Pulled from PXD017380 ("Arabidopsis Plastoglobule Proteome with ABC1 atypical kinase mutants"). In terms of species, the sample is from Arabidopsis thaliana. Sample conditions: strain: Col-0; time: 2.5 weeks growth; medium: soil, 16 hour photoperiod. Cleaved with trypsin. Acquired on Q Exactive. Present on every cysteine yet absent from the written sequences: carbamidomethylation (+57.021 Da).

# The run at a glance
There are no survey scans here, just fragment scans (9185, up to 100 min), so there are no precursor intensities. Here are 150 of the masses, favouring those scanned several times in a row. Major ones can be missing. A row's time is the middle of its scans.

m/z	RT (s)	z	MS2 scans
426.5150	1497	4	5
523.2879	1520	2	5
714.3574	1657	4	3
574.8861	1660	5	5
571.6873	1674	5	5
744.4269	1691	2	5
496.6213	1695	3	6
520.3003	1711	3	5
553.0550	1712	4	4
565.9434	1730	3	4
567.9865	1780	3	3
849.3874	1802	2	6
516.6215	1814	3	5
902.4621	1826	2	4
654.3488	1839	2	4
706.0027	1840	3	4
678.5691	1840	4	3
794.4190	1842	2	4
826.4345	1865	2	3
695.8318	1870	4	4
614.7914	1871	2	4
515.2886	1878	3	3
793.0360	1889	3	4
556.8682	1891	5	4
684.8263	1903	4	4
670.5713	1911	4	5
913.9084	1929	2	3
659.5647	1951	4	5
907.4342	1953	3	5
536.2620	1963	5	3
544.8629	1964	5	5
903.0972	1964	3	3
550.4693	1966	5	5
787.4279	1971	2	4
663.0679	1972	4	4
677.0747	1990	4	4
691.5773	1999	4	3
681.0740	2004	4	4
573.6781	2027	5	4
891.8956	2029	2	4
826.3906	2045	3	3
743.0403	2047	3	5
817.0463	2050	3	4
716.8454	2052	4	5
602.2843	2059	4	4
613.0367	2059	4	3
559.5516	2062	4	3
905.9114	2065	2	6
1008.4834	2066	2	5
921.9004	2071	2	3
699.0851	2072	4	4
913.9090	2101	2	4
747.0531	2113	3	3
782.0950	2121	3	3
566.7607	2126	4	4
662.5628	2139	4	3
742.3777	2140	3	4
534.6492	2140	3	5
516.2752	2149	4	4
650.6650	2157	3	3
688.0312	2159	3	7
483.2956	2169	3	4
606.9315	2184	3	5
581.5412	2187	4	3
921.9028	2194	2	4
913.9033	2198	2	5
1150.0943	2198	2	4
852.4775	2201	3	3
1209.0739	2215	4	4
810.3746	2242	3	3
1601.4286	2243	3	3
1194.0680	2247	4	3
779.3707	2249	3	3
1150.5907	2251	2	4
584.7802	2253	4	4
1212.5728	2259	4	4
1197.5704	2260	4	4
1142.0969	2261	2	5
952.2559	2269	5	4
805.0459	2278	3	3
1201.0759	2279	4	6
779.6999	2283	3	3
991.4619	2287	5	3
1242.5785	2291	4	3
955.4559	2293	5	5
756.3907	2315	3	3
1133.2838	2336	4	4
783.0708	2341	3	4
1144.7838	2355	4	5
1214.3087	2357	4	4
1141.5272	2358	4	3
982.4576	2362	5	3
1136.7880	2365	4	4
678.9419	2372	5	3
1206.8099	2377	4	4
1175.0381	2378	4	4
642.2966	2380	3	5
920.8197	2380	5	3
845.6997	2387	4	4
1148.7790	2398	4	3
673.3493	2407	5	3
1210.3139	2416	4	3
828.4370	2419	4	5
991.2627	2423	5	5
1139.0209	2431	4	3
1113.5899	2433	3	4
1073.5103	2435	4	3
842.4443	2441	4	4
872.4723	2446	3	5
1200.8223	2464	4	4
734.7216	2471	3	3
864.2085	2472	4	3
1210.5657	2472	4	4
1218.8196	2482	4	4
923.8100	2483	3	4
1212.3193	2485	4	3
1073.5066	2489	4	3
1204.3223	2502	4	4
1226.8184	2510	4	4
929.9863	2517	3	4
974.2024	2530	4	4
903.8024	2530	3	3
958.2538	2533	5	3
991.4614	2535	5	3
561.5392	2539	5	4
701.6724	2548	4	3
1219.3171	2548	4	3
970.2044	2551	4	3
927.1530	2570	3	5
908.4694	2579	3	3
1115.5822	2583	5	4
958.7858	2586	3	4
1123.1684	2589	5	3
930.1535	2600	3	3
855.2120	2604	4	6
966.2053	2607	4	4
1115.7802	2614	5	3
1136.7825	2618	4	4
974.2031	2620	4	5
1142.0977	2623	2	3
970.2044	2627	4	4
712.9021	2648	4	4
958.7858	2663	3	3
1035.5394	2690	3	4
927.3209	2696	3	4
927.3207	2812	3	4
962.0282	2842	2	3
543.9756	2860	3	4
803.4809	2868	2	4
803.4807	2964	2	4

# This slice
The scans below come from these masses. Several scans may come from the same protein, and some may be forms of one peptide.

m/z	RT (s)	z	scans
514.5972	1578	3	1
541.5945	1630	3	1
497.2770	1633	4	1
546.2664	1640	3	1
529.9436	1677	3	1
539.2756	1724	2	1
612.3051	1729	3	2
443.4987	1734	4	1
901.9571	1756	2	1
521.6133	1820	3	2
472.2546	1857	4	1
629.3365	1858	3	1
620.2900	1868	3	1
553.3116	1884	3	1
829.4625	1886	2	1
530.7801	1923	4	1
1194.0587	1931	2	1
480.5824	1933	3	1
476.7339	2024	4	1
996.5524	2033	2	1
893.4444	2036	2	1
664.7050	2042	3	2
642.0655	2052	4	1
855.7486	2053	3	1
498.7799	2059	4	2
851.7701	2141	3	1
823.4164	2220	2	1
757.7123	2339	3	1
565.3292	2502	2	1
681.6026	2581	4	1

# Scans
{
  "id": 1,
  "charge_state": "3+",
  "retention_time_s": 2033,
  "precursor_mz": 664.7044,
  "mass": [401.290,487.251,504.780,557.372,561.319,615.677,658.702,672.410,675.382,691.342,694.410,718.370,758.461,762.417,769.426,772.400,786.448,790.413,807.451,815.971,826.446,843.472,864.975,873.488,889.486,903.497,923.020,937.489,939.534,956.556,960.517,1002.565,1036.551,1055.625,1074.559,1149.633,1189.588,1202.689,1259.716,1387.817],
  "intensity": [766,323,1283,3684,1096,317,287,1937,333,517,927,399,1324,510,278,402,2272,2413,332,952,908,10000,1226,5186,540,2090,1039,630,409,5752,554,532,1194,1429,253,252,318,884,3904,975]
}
Marked peaks: {"401.290": "y3 +LLR", "557.372": "y5 +GV", "672.410": "y6 +D", "786.448": "y7 +N", "843.472": "y8 +G", "956.556": "y9 +L", "1055.625": "y10 +V", "1202.689": "y11 +F", "1259.716": "y12 +G", "1387.817": "y13 +K", "694.410": "y13++", "758.461": "y14++ +K", "815.971": "y15++ +D", "873.488": "y16++ +D", "923.020": "y17++ +V", "790.413": "b7", "937.489": "b8 +F", "1036.551": "b9 +V", "1149.633": "b10 +L", "718.370": "b13++ +GND", "769.426": "y7-NH3", "826.446": "y8-NH3", "939.534": "y9-NH3", "807.451": "y15-NH3++", "864.975": "y16-NH3++", "772.400": "b7-H2O", "762.417": "a7", "658.702": "parent-H2O+++", "487.251": "internal DDKK"}
Putative IDs:
1) FVDDKKGFVLGNDGVLLR - secure, 99%
Protein: Photosystem II stability/assembly factor HCF136, chloroplastic (HCF136, O82660)

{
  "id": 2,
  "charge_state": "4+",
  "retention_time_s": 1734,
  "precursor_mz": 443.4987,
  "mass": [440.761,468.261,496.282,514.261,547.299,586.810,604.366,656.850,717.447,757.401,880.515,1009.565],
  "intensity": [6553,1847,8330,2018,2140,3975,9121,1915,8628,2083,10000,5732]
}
Marked peaks: {"604.366": "y5", "717.447": "y6 +L", "880.515": "y7 +Y", "440.761": "y7++", "1009.565": "y8 +E", "586.810": "y9++ +Y", "496.282": "y8-H2O++", "656.850": "y11-H2O++"}
Putative IDs:
1) LKQAGTYEYLDKITK - probable, 90%
Protein: Glutamate-1-semialdehyde 2,1-aminomutase 1, chloroplastic (GSA1, P42799)

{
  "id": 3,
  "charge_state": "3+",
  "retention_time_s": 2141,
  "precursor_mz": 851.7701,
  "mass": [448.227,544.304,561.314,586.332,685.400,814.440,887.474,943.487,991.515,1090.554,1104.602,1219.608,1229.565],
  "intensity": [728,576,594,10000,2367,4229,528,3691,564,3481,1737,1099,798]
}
Marked peaks: {"586.332": "y5", "685.400": "y6 +V", "814.440": "y7 +E", "943.487": "y8 +E", "1090.554": "y9 +F", "1219.608": "y10 +E", "448.227": "b5", "561.314": "b6 +L", "991.515": "b11", "1104.602": "b12 +I"}
Putative IDs:
1) GGGLYLSKGTGITEEFEEVPVQSR - probable, 90%
Protein: Photosystem II stability/assembly factor HCF136, chloroplastic (HCF136, O82660)

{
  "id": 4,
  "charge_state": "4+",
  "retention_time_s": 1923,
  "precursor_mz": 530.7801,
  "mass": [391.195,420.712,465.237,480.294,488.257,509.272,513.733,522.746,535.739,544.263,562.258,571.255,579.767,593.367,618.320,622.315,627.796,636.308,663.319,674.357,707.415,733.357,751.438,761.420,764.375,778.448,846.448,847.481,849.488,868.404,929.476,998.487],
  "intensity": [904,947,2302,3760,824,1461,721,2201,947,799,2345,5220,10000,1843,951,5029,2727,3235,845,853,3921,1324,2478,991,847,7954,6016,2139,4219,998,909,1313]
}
Marked peaks: {"593.367": "y5", "707.415": "y6 +N", "778.448": "y7 +A", "849.488": "y8 +A", "544.263": "b4", "929.476": "b8", "465.237": "b8++", "522.746": "b9++ +D", "579.767": "b10++ +N", "636.308": "b11++ +I", "764.375": "b14++ +AAN", "761.420": "y7-NH3", "420.712": "b7-H2O++", "513.733": "b9-H2O++", "571.255": "b10-NH3++", "627.796": "b11-NH3++", "663.319": "b12-NH3++"}
Putative IDs:
1) SWNRDKAADNIAANLYAVK - probable, 90%
Protein: Photosystem II stability/assembly factor HCF136, chloroplastic (HCF136, O82660)

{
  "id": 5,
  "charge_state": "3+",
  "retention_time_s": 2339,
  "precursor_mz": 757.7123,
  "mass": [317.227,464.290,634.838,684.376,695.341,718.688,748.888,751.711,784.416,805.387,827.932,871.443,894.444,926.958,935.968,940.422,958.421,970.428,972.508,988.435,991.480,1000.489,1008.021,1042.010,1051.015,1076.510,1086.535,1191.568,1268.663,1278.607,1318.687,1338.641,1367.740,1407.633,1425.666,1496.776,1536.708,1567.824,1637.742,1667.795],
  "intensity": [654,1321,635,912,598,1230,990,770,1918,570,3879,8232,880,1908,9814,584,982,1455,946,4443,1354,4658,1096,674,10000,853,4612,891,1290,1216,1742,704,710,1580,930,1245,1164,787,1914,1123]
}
Marked peaks: {"464.290": "y4", "1268.663": "y11", "634.838": "y11++", "1367.740": "y12 +V", "684.376": "y12++", "1496.776": "y13 +E", "748.888": "y13++", "1567.824": "y14 +A", "784.416": "y14++", "827.932": "y15++ +S", "871.443": "y16++ +S", "935.968": "y17++ +E", "1000.489": "y18++ +E", "1051.015": "y19++ +T", "1086.535": "y20++ +A", "926.958": "y17-H2O++", "991.480": "y18-H2O++", "1042.010": "y19-H2O++", "751.711": "parent-H2O+++"}
Putative IDs:
1) VATEESSAEVTDRGLFDFLGK - secure, 99%
Protein: Dehydrin ERD14 (ERD14, P42763)

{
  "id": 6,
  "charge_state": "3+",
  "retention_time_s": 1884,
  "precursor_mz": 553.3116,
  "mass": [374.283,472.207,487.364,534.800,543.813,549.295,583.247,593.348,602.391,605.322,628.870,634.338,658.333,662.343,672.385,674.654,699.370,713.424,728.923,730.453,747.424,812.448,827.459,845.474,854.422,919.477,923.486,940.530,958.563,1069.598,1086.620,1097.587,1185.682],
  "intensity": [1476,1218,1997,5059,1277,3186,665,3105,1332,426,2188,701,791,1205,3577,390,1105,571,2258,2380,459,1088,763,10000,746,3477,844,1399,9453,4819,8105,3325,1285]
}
Marked peaks: {"374.283": "y3 +KVK", "487.364": "y4 +L", "602.391": "y5 +D", "730.453": "y6 +Q", "845.474": "y7 +D", "958.563": "y8 +I", "1086.620": "y9 +Q", "543.813": "y9++", "1185.682": "y10 +V", "593.348": "y10++", "628.870": "y11++ +A", "672.385": "y12++ +S", "728.923": "y13++ +L", "713.424": "y6-NH3", "827.459": "y7-H2O", "1069.598": "y9-NH3", "534.800": "y9-H2O++", "472.207": "internal IDQD"}
Putative IDs:
1) SNLSAVQIDQDLKVK - secure, 99%
Protein: Magnesium-chelatase subunit ChlI-2, chloroplastic (CHLI2, Q5XF33)

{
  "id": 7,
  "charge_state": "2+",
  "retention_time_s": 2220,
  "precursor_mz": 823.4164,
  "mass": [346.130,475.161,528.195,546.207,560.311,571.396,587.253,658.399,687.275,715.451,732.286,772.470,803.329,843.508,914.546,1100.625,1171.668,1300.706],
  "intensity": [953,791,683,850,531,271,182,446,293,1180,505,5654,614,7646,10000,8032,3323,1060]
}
Marked peaks: {"571.396": "y5", "715.451": "y7 +GS", "772.470": "y8 +G", "843.508": "y9 +A", "914.546": "y10 +A", "1100.625": "y11 +W", "1171.668": "y12 +A", "1300.706": "y13 +E", "346.130": "b3 +SEE", "546.207": "b5 +EA", "732.286": "b6 +W", "803.329": "b7 +A", "528.195": "b5-H2O"}
Putative IDs:
1) SEEEAWAAGGSGILLR - secure, 99%
Protein: Photosystem II stability/assembly factor HCF136, chloroplastic (HCF136, O82660)

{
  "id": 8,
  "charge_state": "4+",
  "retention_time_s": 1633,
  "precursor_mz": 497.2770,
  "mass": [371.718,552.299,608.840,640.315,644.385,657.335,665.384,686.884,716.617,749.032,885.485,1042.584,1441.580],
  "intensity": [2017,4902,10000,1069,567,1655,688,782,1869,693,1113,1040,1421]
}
Marked peaks: {"552.299": "y9++", "608.840": "y10++ +L", "665.384": "y11++ +I", "657.335": "b6", "640.315": "b6-NH3"}
Putative IDs:
1) KKDGNNILLFRPEENAK - uncertain, 60%
Protein: Branched-chain-amino-acid aminotransferase 3, chloroplastic (BCAT3, Q9M401), if the peptide is right

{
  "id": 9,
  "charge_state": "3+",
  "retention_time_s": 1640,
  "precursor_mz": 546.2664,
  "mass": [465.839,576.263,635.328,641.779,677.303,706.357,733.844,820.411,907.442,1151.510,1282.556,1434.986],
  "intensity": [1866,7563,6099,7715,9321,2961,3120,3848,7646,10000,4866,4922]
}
Marked peaks: {"635.328": "y5", "706.357": "y6 +A", "820.411": "y7 +N", "907.442": "y8 +S", "1151.510": "y10 +DE", "576.263": "y10++", "1282.556": "y11 +M", "641.779": "y11++", "677.303": "y12++ +A", "733.844": "y13++ +L"}
Putative IDs:
1) GILAMDESNATCGK(me)R - favoured, 75%
2) GILAMDESNATCGKR(me) - outside chance, 10%
Protein: Fructose-bisphosphate aldolase 2, chloroplastic (FBA2, Q944G9)

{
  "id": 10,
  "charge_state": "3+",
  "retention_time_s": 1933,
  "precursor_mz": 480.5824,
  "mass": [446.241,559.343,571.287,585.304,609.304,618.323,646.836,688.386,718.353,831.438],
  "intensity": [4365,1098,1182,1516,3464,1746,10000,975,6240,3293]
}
Marked peaks: {"446.241": "y4", "609.304": "y5 +Y", "618.323": "y10++", "646.836": "y11++ +G", "718.353": "b6", "831.438": "b7 +L"}
Putative IDs:
1) FGERLDLYEAAR - probable, 90%
Protein: Aspartate carbamoyltransferase, chloroplastic (PYRB, P49077)

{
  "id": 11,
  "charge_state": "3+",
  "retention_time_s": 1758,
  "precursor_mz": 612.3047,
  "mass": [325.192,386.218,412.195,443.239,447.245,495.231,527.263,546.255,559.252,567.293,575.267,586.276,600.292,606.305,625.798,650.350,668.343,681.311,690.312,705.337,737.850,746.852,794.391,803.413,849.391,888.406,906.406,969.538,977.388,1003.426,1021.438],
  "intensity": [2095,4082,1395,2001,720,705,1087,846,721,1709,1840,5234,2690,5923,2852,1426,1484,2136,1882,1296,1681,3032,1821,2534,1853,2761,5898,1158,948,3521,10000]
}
Marked peaks: {"386.218": "y3 +NPR", "705.337": "y5 +TW(diox)", "849.391": "y7 +GS", "906.406": "y8 +G", "1021.438": "y9 +D", "575.267": "y10++ +K", "625.798": "y11++ +T", "690.312": "y12++ +E", "746.852": "y13++ +L", "803.413": "y14++ +L", "586.276": "y4-H2O", "888.406": "y8-H2O", "1003.426": "y9-H2O", "681.311": "y12-H2O++", "737.850": "y13-H2O++", "794.391": "y14-H2O++", "325.192": "b3-H2O", "606.305": "parent-H2O+++"}
Putative IDs:
1) QTLLETKDGGSTW(diox)NPR - probable, 90%
Protein: Photosystem II stability/assembly factor HCF136, chloroplastic (HCF136, O82660)

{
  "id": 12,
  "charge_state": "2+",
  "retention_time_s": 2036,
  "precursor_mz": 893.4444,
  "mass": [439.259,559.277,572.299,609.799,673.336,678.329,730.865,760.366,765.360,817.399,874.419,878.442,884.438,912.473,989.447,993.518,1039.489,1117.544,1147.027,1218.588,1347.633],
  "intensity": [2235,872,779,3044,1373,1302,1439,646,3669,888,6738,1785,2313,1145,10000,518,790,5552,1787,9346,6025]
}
Marked peaks: {"572.299": "y4", "673.336": "y5 +T", "760.366": "y6 +S", "817.399": "y7 +G", "874.419": "y8 +G", "989.447": "y9 +D", "1117.544": "y10 +K", "559.277": "y10++", "1218.588": "y11 +T", "609.799": "y11++", "1347.633": "y12 +E", "730.865": "y13++ +L", "439.259": "b4", "912.473": "b8", "884.438": "parent-H2O++"}
Putative IDs:
1) (pyro)-QTLLETKDGGSTWNPR - secure, 99%
Protein: Photosystem II stability/assembly factor HCF136, chloroplastic (HCF136, O82660)

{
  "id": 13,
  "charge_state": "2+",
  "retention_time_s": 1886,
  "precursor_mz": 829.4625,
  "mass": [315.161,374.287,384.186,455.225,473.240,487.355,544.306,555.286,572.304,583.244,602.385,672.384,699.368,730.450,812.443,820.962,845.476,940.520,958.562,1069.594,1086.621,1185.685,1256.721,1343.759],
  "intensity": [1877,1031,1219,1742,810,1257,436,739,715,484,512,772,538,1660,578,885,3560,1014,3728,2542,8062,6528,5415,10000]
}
Same neutral mass as scan 6, in a different charge state and at about the same time. Shared peaks include scan 6's y4, y5, y6, y7, y8, y9, y10 and y12++.
Marked peaks: {"487.355": "y4", "602.385": "y5 +D", "730.450": "y6 +Q", "845.476": "y7 +D", "958.562": "y8 +I", "1086.621": "y9 +Q", "1185.685": "y10 +V", "1256.721": "y11 +A", "1343.759": "y12 +S", "672.384": "y12++", "315.161": "b3 +SNL", "473.240": "b5 +SA", "572.304": "b6 +V", "1069.594": "y9-NH3", "384.186": "b4-H2O", "455.225": "b5-H2O", "555.286": "b6-NH3", "820.962": "parent-NH3++"}
Putative IDs:
1) SNLSAVQIDQDLKVK - secure, 99%
Protein: Magnesium-chelatase subunit ChlI-2, chloroplastic (CHLI2, Q5XF33)

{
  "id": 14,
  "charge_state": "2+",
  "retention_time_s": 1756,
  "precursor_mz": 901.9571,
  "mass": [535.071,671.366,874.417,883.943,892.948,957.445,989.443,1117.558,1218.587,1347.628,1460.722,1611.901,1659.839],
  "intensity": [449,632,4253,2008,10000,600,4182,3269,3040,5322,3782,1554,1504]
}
Relative to scan 12, this peptide measures about 17.03 Da heavier. Recurring here: that scan's y8, y9, y11 and y12.
Marked peaks: {"874.417": "y8", "989.443": "y9 +D", "1218.587": "y11 +TK", "1347.628": "y12 +E", "1460.722": "y13 +L", "892.948": "parent-H2O++"}
Putative IDs:
1) QTLLETKDGGSTWNPR - probable, 90%
Protein: Photosystem II stability/assembly factor HCF136, chloroplastic (HCF136, O82660)

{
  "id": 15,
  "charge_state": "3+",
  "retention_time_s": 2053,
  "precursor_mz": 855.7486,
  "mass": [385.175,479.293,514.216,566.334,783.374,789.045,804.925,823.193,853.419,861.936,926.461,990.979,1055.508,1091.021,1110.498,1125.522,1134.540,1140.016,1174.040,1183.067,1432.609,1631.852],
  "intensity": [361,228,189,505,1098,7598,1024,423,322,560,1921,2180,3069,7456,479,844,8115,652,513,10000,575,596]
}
Marked peaks: {"566.334": "y5", "861.936": "y14++", "926.461": "y15++ +E", "990.979": "y16++ +E", "1055.508": "y17++ +E", "1091.021": "y18++ +A", "1134.540": "y19++ +S", "1183.067": "y20++ +P", "789.045": "y20+++", "853.419": "y14-NH3++", "1125.522": "y19-H2O++", "385.175": "internal PSAE", "514.216": "internal PSAEE"}
Putative IDs:
1) SIPSAEEEDFNYRFNSISFKGK - probable, 90%
Protein: Photosystem II stability/assembly factor HCF136, chloroplastic (HCF136, O82660)

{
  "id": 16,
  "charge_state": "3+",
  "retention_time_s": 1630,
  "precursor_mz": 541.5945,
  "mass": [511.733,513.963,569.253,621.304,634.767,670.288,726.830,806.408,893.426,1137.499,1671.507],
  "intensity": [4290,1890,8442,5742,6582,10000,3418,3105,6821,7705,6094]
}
Marked peaks: {"621.304": "y5", "806.408": "y7 +NA", "893.426": "y8 +S", "511.733": "y9++ +E", "1137.499": "y10 +D", "569.253": "y10++", "634.767": "y11++ +M", "670.288": "y12++ +A", "726.830": "y13++ +L"}
Putative IDs:
1) GILAMDESNATCGKR - secure, 99%
Protein: Fructose-bisphosphate aldolase 2, chloroplastic (FBA2, Q944G9)

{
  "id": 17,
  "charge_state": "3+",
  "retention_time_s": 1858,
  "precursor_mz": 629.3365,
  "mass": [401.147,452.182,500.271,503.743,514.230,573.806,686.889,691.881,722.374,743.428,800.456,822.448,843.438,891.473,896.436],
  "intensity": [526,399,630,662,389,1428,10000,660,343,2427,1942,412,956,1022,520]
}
Marked peaks: {"843.438": "y7", "500.271": "y8++ +R", "573.806": "y9++ +F", "686.889": "y11++ +LL", "743.428": "y12++ +I", "800.456": "y13++ +N", "401.147": "b4", "514.230": "b5 +I", "722.374": "b7-H2O"}
Putative IDs:
1) DGNNILLFRPEENAKR - probable, 90%
Protein: Branched-chain-amino-acid aminotransferase 3, chloroplastic (BCAT3, Q9M401)

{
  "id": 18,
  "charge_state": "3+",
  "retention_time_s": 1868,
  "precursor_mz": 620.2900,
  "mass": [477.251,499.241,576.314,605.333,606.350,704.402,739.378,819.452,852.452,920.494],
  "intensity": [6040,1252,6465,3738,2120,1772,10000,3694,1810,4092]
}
Marked peaks: {"477.251": "y4", "576.314": "y5 +V", "739.378": "y6 +Y", "852.452": "y7 +I"}
Putative IDs:
1) SAEM(ox)VTDEGAIYVTSNR - probable, 90%
Protein: Photosystem II stability/assembly factor HCF136, chloroplastic (HCF136, O82660)

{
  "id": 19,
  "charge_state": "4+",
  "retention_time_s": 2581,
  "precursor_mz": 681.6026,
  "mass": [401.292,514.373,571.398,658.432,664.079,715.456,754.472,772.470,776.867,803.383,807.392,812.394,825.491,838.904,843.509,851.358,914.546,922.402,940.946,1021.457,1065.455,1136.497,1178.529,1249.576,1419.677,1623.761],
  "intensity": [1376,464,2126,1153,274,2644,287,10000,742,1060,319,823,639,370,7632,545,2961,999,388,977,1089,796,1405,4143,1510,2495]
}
Compared with scan 7, this peptide measures about 1077.56 Da heavier. Shared peaks include that scan's y5, y7, y8, y9 and y10. Shifted by that mass: scan 7's b5 to 1623.761 (b15 here).
Marked peaks: {"401.292": "y3 +LLR", "514.373": "y4 +I", "571.398": "y5 +G", "658.432": "y6 +S", "715.456": "y7 +G", "772.470": "y8 +G", "843.509": "y9 +A", "914.546": "y10 +A", "776.867": "b14++", "1623.761": "b15 +A", "812.394": "b15++", "940.946": "b17++ +WA", "754.472": "y8-H2O", "825.491": "y9-H2O", "803.383": "b15-H2O++"}
Putative IDs:
1) GFGILDVGYRSEEEAWAAGGSGILLR - probable, 90%
Protein: Photosystem II stability/assembly factor HCF136, chloroplastic (HCF136, O82660)

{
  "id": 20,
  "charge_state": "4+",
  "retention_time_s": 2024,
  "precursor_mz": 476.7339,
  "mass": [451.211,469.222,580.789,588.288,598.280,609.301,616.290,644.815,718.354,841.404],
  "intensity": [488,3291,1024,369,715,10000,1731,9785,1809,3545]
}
Marked peaks: {"841.404": "y6", "609.301": "y9++ +GYR", "469.222": "b4", "616.290": "b5 +F", "580.789": "b10++", "644.815": "b11++ +Q", "718.354": "b12++ +F", "451.211": "b4-H2O", "598.280": "b5-H2O"}
Putative IDs:
1) HSPFFAGYRPQFYMR - secure, 99%
Protein: Elongation factor Tu, chloroplastic (TUFA, P17745)

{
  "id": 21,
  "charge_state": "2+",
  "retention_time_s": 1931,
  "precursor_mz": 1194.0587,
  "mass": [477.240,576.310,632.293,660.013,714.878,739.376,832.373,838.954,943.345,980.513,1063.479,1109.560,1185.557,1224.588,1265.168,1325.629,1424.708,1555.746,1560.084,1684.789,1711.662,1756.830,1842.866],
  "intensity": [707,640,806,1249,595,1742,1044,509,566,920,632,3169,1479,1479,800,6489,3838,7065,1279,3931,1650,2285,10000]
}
Against scan 18, the neutral mass is about 528.25 Da heavier. Shared peaks include scan 18's y4, y5 and y6.
Marked peaks: {"477.240": "y4", "576.310": "y5 +V", "739.376": "y6 +Y", "980.513": "y9 +GAI", "1109.560": "y10 +E", "1224.588": "y11 +D", "1325.629": "y12 +T", "1424.708": "y13 +V", "1555.746": "y14 +M", "1684.789": "y15 +E", "1842.866": "y17 +SA", "632.293": "b6", "832.373": "b8 +AE", "1185.557": "parent-NH3++"}
Putative IDs:
1) ATEDKSAEMVTDEGAIYVTSNR - secure, 99%
Protein: Photosystem II stability/assembly factor HCF136, chloroplastic (HCF136, O82660)

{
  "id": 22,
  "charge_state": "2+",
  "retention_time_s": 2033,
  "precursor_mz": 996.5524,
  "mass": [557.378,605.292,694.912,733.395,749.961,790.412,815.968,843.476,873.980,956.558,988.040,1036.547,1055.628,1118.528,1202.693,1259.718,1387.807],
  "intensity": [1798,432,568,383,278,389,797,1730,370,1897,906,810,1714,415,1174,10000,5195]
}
The same neutral mass as scan 1, at another charge and at about the same time. The peaks in common include scan 1's y5, y8, y9, y10, y11, y12, y13 and y15++.
Marked peaks: {"557.378": "y5", "843.476": "y8 +GND", "956.558": "y9 +L", "1055.628": "y10 +V", "1202.693": "y11 +F", "1259.718": "y12 +G", "1387.807": "y13 +K", "815.968": "y15++ +DK", "605.292": "b5", "733.395": "b6 +K", "790.412": "b7 +G", "1036.547": "b9 +FV", "988.040": "parent-NH3++"}
Putative IDs:
1) FVDDKKGFVLGNDGVLLR - probable, 90%
Protein: Photosystem II stability/assembly factor HCF136, chloroplastic (HCF136, O82660)

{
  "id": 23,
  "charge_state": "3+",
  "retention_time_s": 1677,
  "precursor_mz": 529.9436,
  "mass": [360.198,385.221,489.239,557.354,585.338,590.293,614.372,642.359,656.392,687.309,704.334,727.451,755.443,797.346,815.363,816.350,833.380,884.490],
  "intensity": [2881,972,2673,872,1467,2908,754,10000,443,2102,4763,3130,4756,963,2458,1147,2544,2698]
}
Marked peaks: {"360.198": "y3 +ANR", "489.239": "y4 +E", "590.293": "y5 +T", "704.334": "y6 +N", "833.380": "y7 +E", "385.221": "b3 +RLD", "585.338": "b5 +SI", "642.359": "b6 +G", "755.443": "b7 +L", "884.490": "b8 +E", "687.309": "y6-NH3", "815.363": "y7-H2O", "816.350": "y7-NH3", "727.451": "a7"}
Putative IDs:
1) RLDSIGLENTEANR - secure, 99%
Protein: Fructose-bisphosphate aldolase 2, chloroplastic (FBA2, Q944G9)

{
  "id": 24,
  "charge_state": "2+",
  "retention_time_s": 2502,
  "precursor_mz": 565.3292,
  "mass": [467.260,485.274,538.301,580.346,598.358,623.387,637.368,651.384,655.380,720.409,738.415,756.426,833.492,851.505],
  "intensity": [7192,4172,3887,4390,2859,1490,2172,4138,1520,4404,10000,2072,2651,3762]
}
Marked peaks: {"485.274": "b6", "598.358": "b7 +I", "655.380": "b8 +G", "756.426": "b9 +T", "467.260": "b6-H2O", "580.346": "b7-H2O", "637.368": "b8-H2O", "738.415": "b9-H2O", "851.505": "b10-H2O"}
Putative IDs:
1) TVGAGVIGTILE - probable, 85%
Protein: Elongation factor Tu, chloroplastic (TUFA, P17745)

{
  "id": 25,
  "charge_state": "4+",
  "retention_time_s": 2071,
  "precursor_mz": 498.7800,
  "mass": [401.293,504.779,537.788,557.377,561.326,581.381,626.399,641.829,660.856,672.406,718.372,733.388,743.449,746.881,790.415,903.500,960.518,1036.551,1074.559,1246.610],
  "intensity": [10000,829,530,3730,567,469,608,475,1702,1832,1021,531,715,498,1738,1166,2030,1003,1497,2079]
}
The same neutral mass as scan 1, in a different charge state. Shared peaks include that scan's b7, b9, b13++, y3, y5 and y6.
Marked peaks: {"401.293": "y3 +LLR", "557.377": "y5 +GV", "672.406": "y6 +D", "733.388": "b6", "790.415": "b7 +G", "1036.551": "b9 +FV", "660.856": "b12++ +LGN", "718.372": "b13++ +D", "746.881": "b14++ +G"}
Putative IDs:
1) FVDDKKGFVLGNDGVLLR - probable, 90%
Protein: Photosystem II stability/assembly factor HCF136, chloroplastic (HCF136, O82660)

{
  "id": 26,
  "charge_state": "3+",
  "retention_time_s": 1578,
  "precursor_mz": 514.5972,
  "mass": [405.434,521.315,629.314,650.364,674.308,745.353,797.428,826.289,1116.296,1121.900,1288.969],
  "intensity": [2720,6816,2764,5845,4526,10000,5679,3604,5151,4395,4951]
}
Marked peaks: {"521.315": "y4", "650.364": "y5 +E", "797.428": "y6 +F", "674.308": "b6", "745.353": "b7 +A"}
Putative IDs:
1) TRAESEAFEFAKR - probable, 90%
Protein: NAD(P)-binding Rossmann-fold superfamily protein (CRL1, O22809)

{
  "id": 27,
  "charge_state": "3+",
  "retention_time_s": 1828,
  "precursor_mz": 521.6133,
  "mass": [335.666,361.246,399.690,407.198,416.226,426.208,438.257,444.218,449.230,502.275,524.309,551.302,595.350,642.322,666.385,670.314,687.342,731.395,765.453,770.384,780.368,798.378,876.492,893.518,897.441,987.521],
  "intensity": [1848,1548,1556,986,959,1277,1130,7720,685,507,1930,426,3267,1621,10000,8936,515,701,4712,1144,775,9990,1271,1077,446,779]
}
Marked peaks: {"361.246": "y3 +TLK", "524.309": "y4 +Y", "595.350": "y5 +A", "666.385": "y6 +A", "765.453": "y7 +V", "893.518": "y8 +Q", "444.218": "b4", "670.314": "b6 +PE", "335.666": "b6++", "798.378": "b7 +Q", "399.690": "b7++", "897.441": "b8 +V", "449.230": "b8++", "876.492": "y8-NH3", "438.257": "y8-H2O++", "551.302": "y10-H2O++", "426.208": "b4-H2O", "780.368": "b7-H2O", "416.226": "a4", "642.322": "a6", "770.384": "a7"}
Putative IDs:
1) DRATPEQVAAYTLK - secure, 99%
Protein: Fructose-bisphosphate aldolase 2, chloroplastic (FBA2, Q944G9)

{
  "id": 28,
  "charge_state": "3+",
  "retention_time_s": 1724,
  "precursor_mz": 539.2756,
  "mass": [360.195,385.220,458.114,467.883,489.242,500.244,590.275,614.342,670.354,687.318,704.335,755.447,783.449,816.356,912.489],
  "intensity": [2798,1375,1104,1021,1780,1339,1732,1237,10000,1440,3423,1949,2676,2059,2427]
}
Against scan 23, this peptide measures about 28.00 Da heavier. The peaks in common include that scan's b3, y3, y4 and y6. Moved by the same mass: that scan's b6 to 670.354, b7 to 783.449, b8 to 912.489.
Marked peaks: {"360.195": "y3 +ANR", "489.242": "y4 +E", "704.335": "y6 +NT", "385.220": "b3 +RLD", "500.244": "b4 +S(fo)", "670.354": "b6 +IG", "783.449": "b7 +L", "912.489": "b8 +E", "687.318": "y6-NH3", "816.356": "y7-NH3", "755.447": "a7"}
Putative IDs:
1) RLDS(fo)IGLENTEANR - favoured, 75%
2) (fo)-RLDSIGLENTEANR - outside chance, 10%
Protein: Fructose-bisphosphate aldolase 2, chloroplastic (FBA2, Q944G9)

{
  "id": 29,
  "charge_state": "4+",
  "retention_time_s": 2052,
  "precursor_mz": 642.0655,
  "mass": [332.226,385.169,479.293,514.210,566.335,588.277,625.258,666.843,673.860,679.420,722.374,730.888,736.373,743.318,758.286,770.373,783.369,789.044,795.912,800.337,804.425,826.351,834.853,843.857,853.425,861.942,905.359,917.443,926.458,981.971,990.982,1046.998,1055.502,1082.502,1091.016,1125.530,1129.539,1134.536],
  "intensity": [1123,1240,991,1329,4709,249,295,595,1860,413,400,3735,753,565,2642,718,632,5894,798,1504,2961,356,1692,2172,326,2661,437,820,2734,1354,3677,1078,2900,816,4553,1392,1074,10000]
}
The same neutral mass as scan 15, in a different charge state and at about the same time. The peaks in common include that scan's y5, y14++, y15++, y16++, y17++, y18++, y19++ and y20+++.
Marked peaks: {"332.226": "y3 +KGK", "479.293": "y4 +F", "566.335": "y5 +S", "679.420": "y6 +I", "673.860": "y11++", "730.888": "y12++ +N", "804.425": "y13++ +F", "861.942": "y14++ +D", "926.458": "y15++ +E", "990.982": "y16++ +E", "1055.502": "y17++ +E", "1091.016": "y18++ +A", "1134.536": "y19++ +S", "789.044": "y20+++ +P", "722.374": "y12-NH3++", "795.912": "y13-NH3++", "853.425": "y14-NH3++", "917.443": "y15-H2O++", "981.971": "y16-H2O++", "1046.998": "y17-NH3++", "1082.502": "y18-NH3++", "1125.530": "y19-H2O++", "834.853": "b14-NH3++"}
Putative IDs:
1) SIPSAEEEDFNYRFNSISFKGK - secure, 99%
Protein: Photosystem II stability/assembly factor HCF136, chloroplastic (HCF136, O82660)

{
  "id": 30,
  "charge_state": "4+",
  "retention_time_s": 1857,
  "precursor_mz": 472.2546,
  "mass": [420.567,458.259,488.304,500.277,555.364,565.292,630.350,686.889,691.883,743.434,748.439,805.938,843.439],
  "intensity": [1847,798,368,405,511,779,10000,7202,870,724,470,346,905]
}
Same neutral mass as scan 17, in a different charge state and at about the same time. Recurring here: that scan's y7, y8++, y11++ and y12++.
Marked peaks: {"488.304": "y4", "843.439": "y7 +PEE", "500.277": "y8++ +R", "630.350": "y10++ +LF", "420.567": "y10+++", "686.889": "y11++ +L", "458.259": "y11+++", "743.434": "y12++ +I", "565.292": "y9-NH3++"}
Putative IDs:
1) DGNNILLFRPEENAKR - probable, 90%
Protein: Branched-chain-amino-acid aminotransferase 3, chloroplastic (BCAT3, Q9M401)

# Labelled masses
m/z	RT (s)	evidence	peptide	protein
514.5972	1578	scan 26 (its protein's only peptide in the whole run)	TRAESEAFEFAKR	CRL1 (rests on one peptide)
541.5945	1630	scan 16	GILAMDESNATCGKR	FBA2
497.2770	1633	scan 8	KKDGNNILLFRPEENAK (uncertain)	BCAT3, if the peptide is right
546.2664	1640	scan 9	GILAMDESNATCGK(me)R (site uncertain)	FBA2
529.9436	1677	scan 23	RLDSIGLENTEANR	FBA2
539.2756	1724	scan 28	RLDS(fo)IGLENTEANR (site uncertain)	FBA2
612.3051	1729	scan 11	QTLLETKDGGSTW(diox)NPR	HCF136
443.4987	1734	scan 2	LKQAGTYEYLDKITK	GSA1
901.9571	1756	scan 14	QTLLETKDGGSTWNPR	HCF136
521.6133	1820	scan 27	DRATPEQVAAYTLK	FBA2
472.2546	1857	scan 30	DGNNILLFRPEENAKR	BCAT3
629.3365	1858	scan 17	DGNNILLFRPEENAKR	BCAT3
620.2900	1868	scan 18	SAEM(ox)VTDEGAIYVTSNR	HCF136
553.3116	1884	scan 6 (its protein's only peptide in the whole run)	SNLSAVQIDQDLKVK	CHLI2 (rests on one peptide)
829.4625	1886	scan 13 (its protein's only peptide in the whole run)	SNLSAVQIDQDLKVK	CHLI2 (rests on one peptide)
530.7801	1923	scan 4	SWNRDKAADNIAANLYAVK	HCF136
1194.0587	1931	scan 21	ATEDKSAEMVTDEGAIYVTSNR	HCF136
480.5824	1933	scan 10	FGERLDLYEAAR	PYRB
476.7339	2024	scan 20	HSPFFAGYRPQFYMR	TUFA
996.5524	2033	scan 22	FVDDKKGFVLGNDGVLLR	HCF136
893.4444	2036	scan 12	(pyro)-QTLLETKDGGSTWNPR	HCF136
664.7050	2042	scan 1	FVDDKKGFVLGNDGVLLR	HCF136
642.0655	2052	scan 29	SIPSAEEEDFNYRFNSISFKGK	HCF136
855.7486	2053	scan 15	SIPSAEEEDFNYRFNSISFKGK	HCF136
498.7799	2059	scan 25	FVDDKKGFVLGNDGVLLR	HCF136
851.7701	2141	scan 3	GGGLYLSKGTGITEEFEEVPVQSR	HCF136
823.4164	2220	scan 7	SEEEAWAAGGSGILLR	HCF136
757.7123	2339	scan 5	VATEESSAEVTDRGLFDFLGK	ERD14
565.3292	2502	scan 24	TVGAGVIGTILE	TUFA
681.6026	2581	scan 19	GFGILDVGYRSEEEAWAAGGSGILLR	HCF136

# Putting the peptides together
- Scans 1, 3, 4, 7, 11, 12, 14, 15, 18, 19, 21, 22, 25 and 29: 9 peptides of Photosystem II stability/assembly factor HCF136, chloroplastic (HCF136, O82660). These scans cover residues 118-155, 194-215, 308-357 and 364-400 of its 403 residues.
- Scans 9, 16, 23, 27 and 28: 3 peptides of Fructose-bisphosphate aldolase 2, chloroplastic (FBA2, Q944G9). These scans cover residues 68-95 and 279-292 of its 398 residues.
- Scans 20 and 24: 2 peptides of Elongation factor Tu, chloroplastic (TUFA, P17745). These scans cover residues 397-411 and 465-476 of its 476 residues.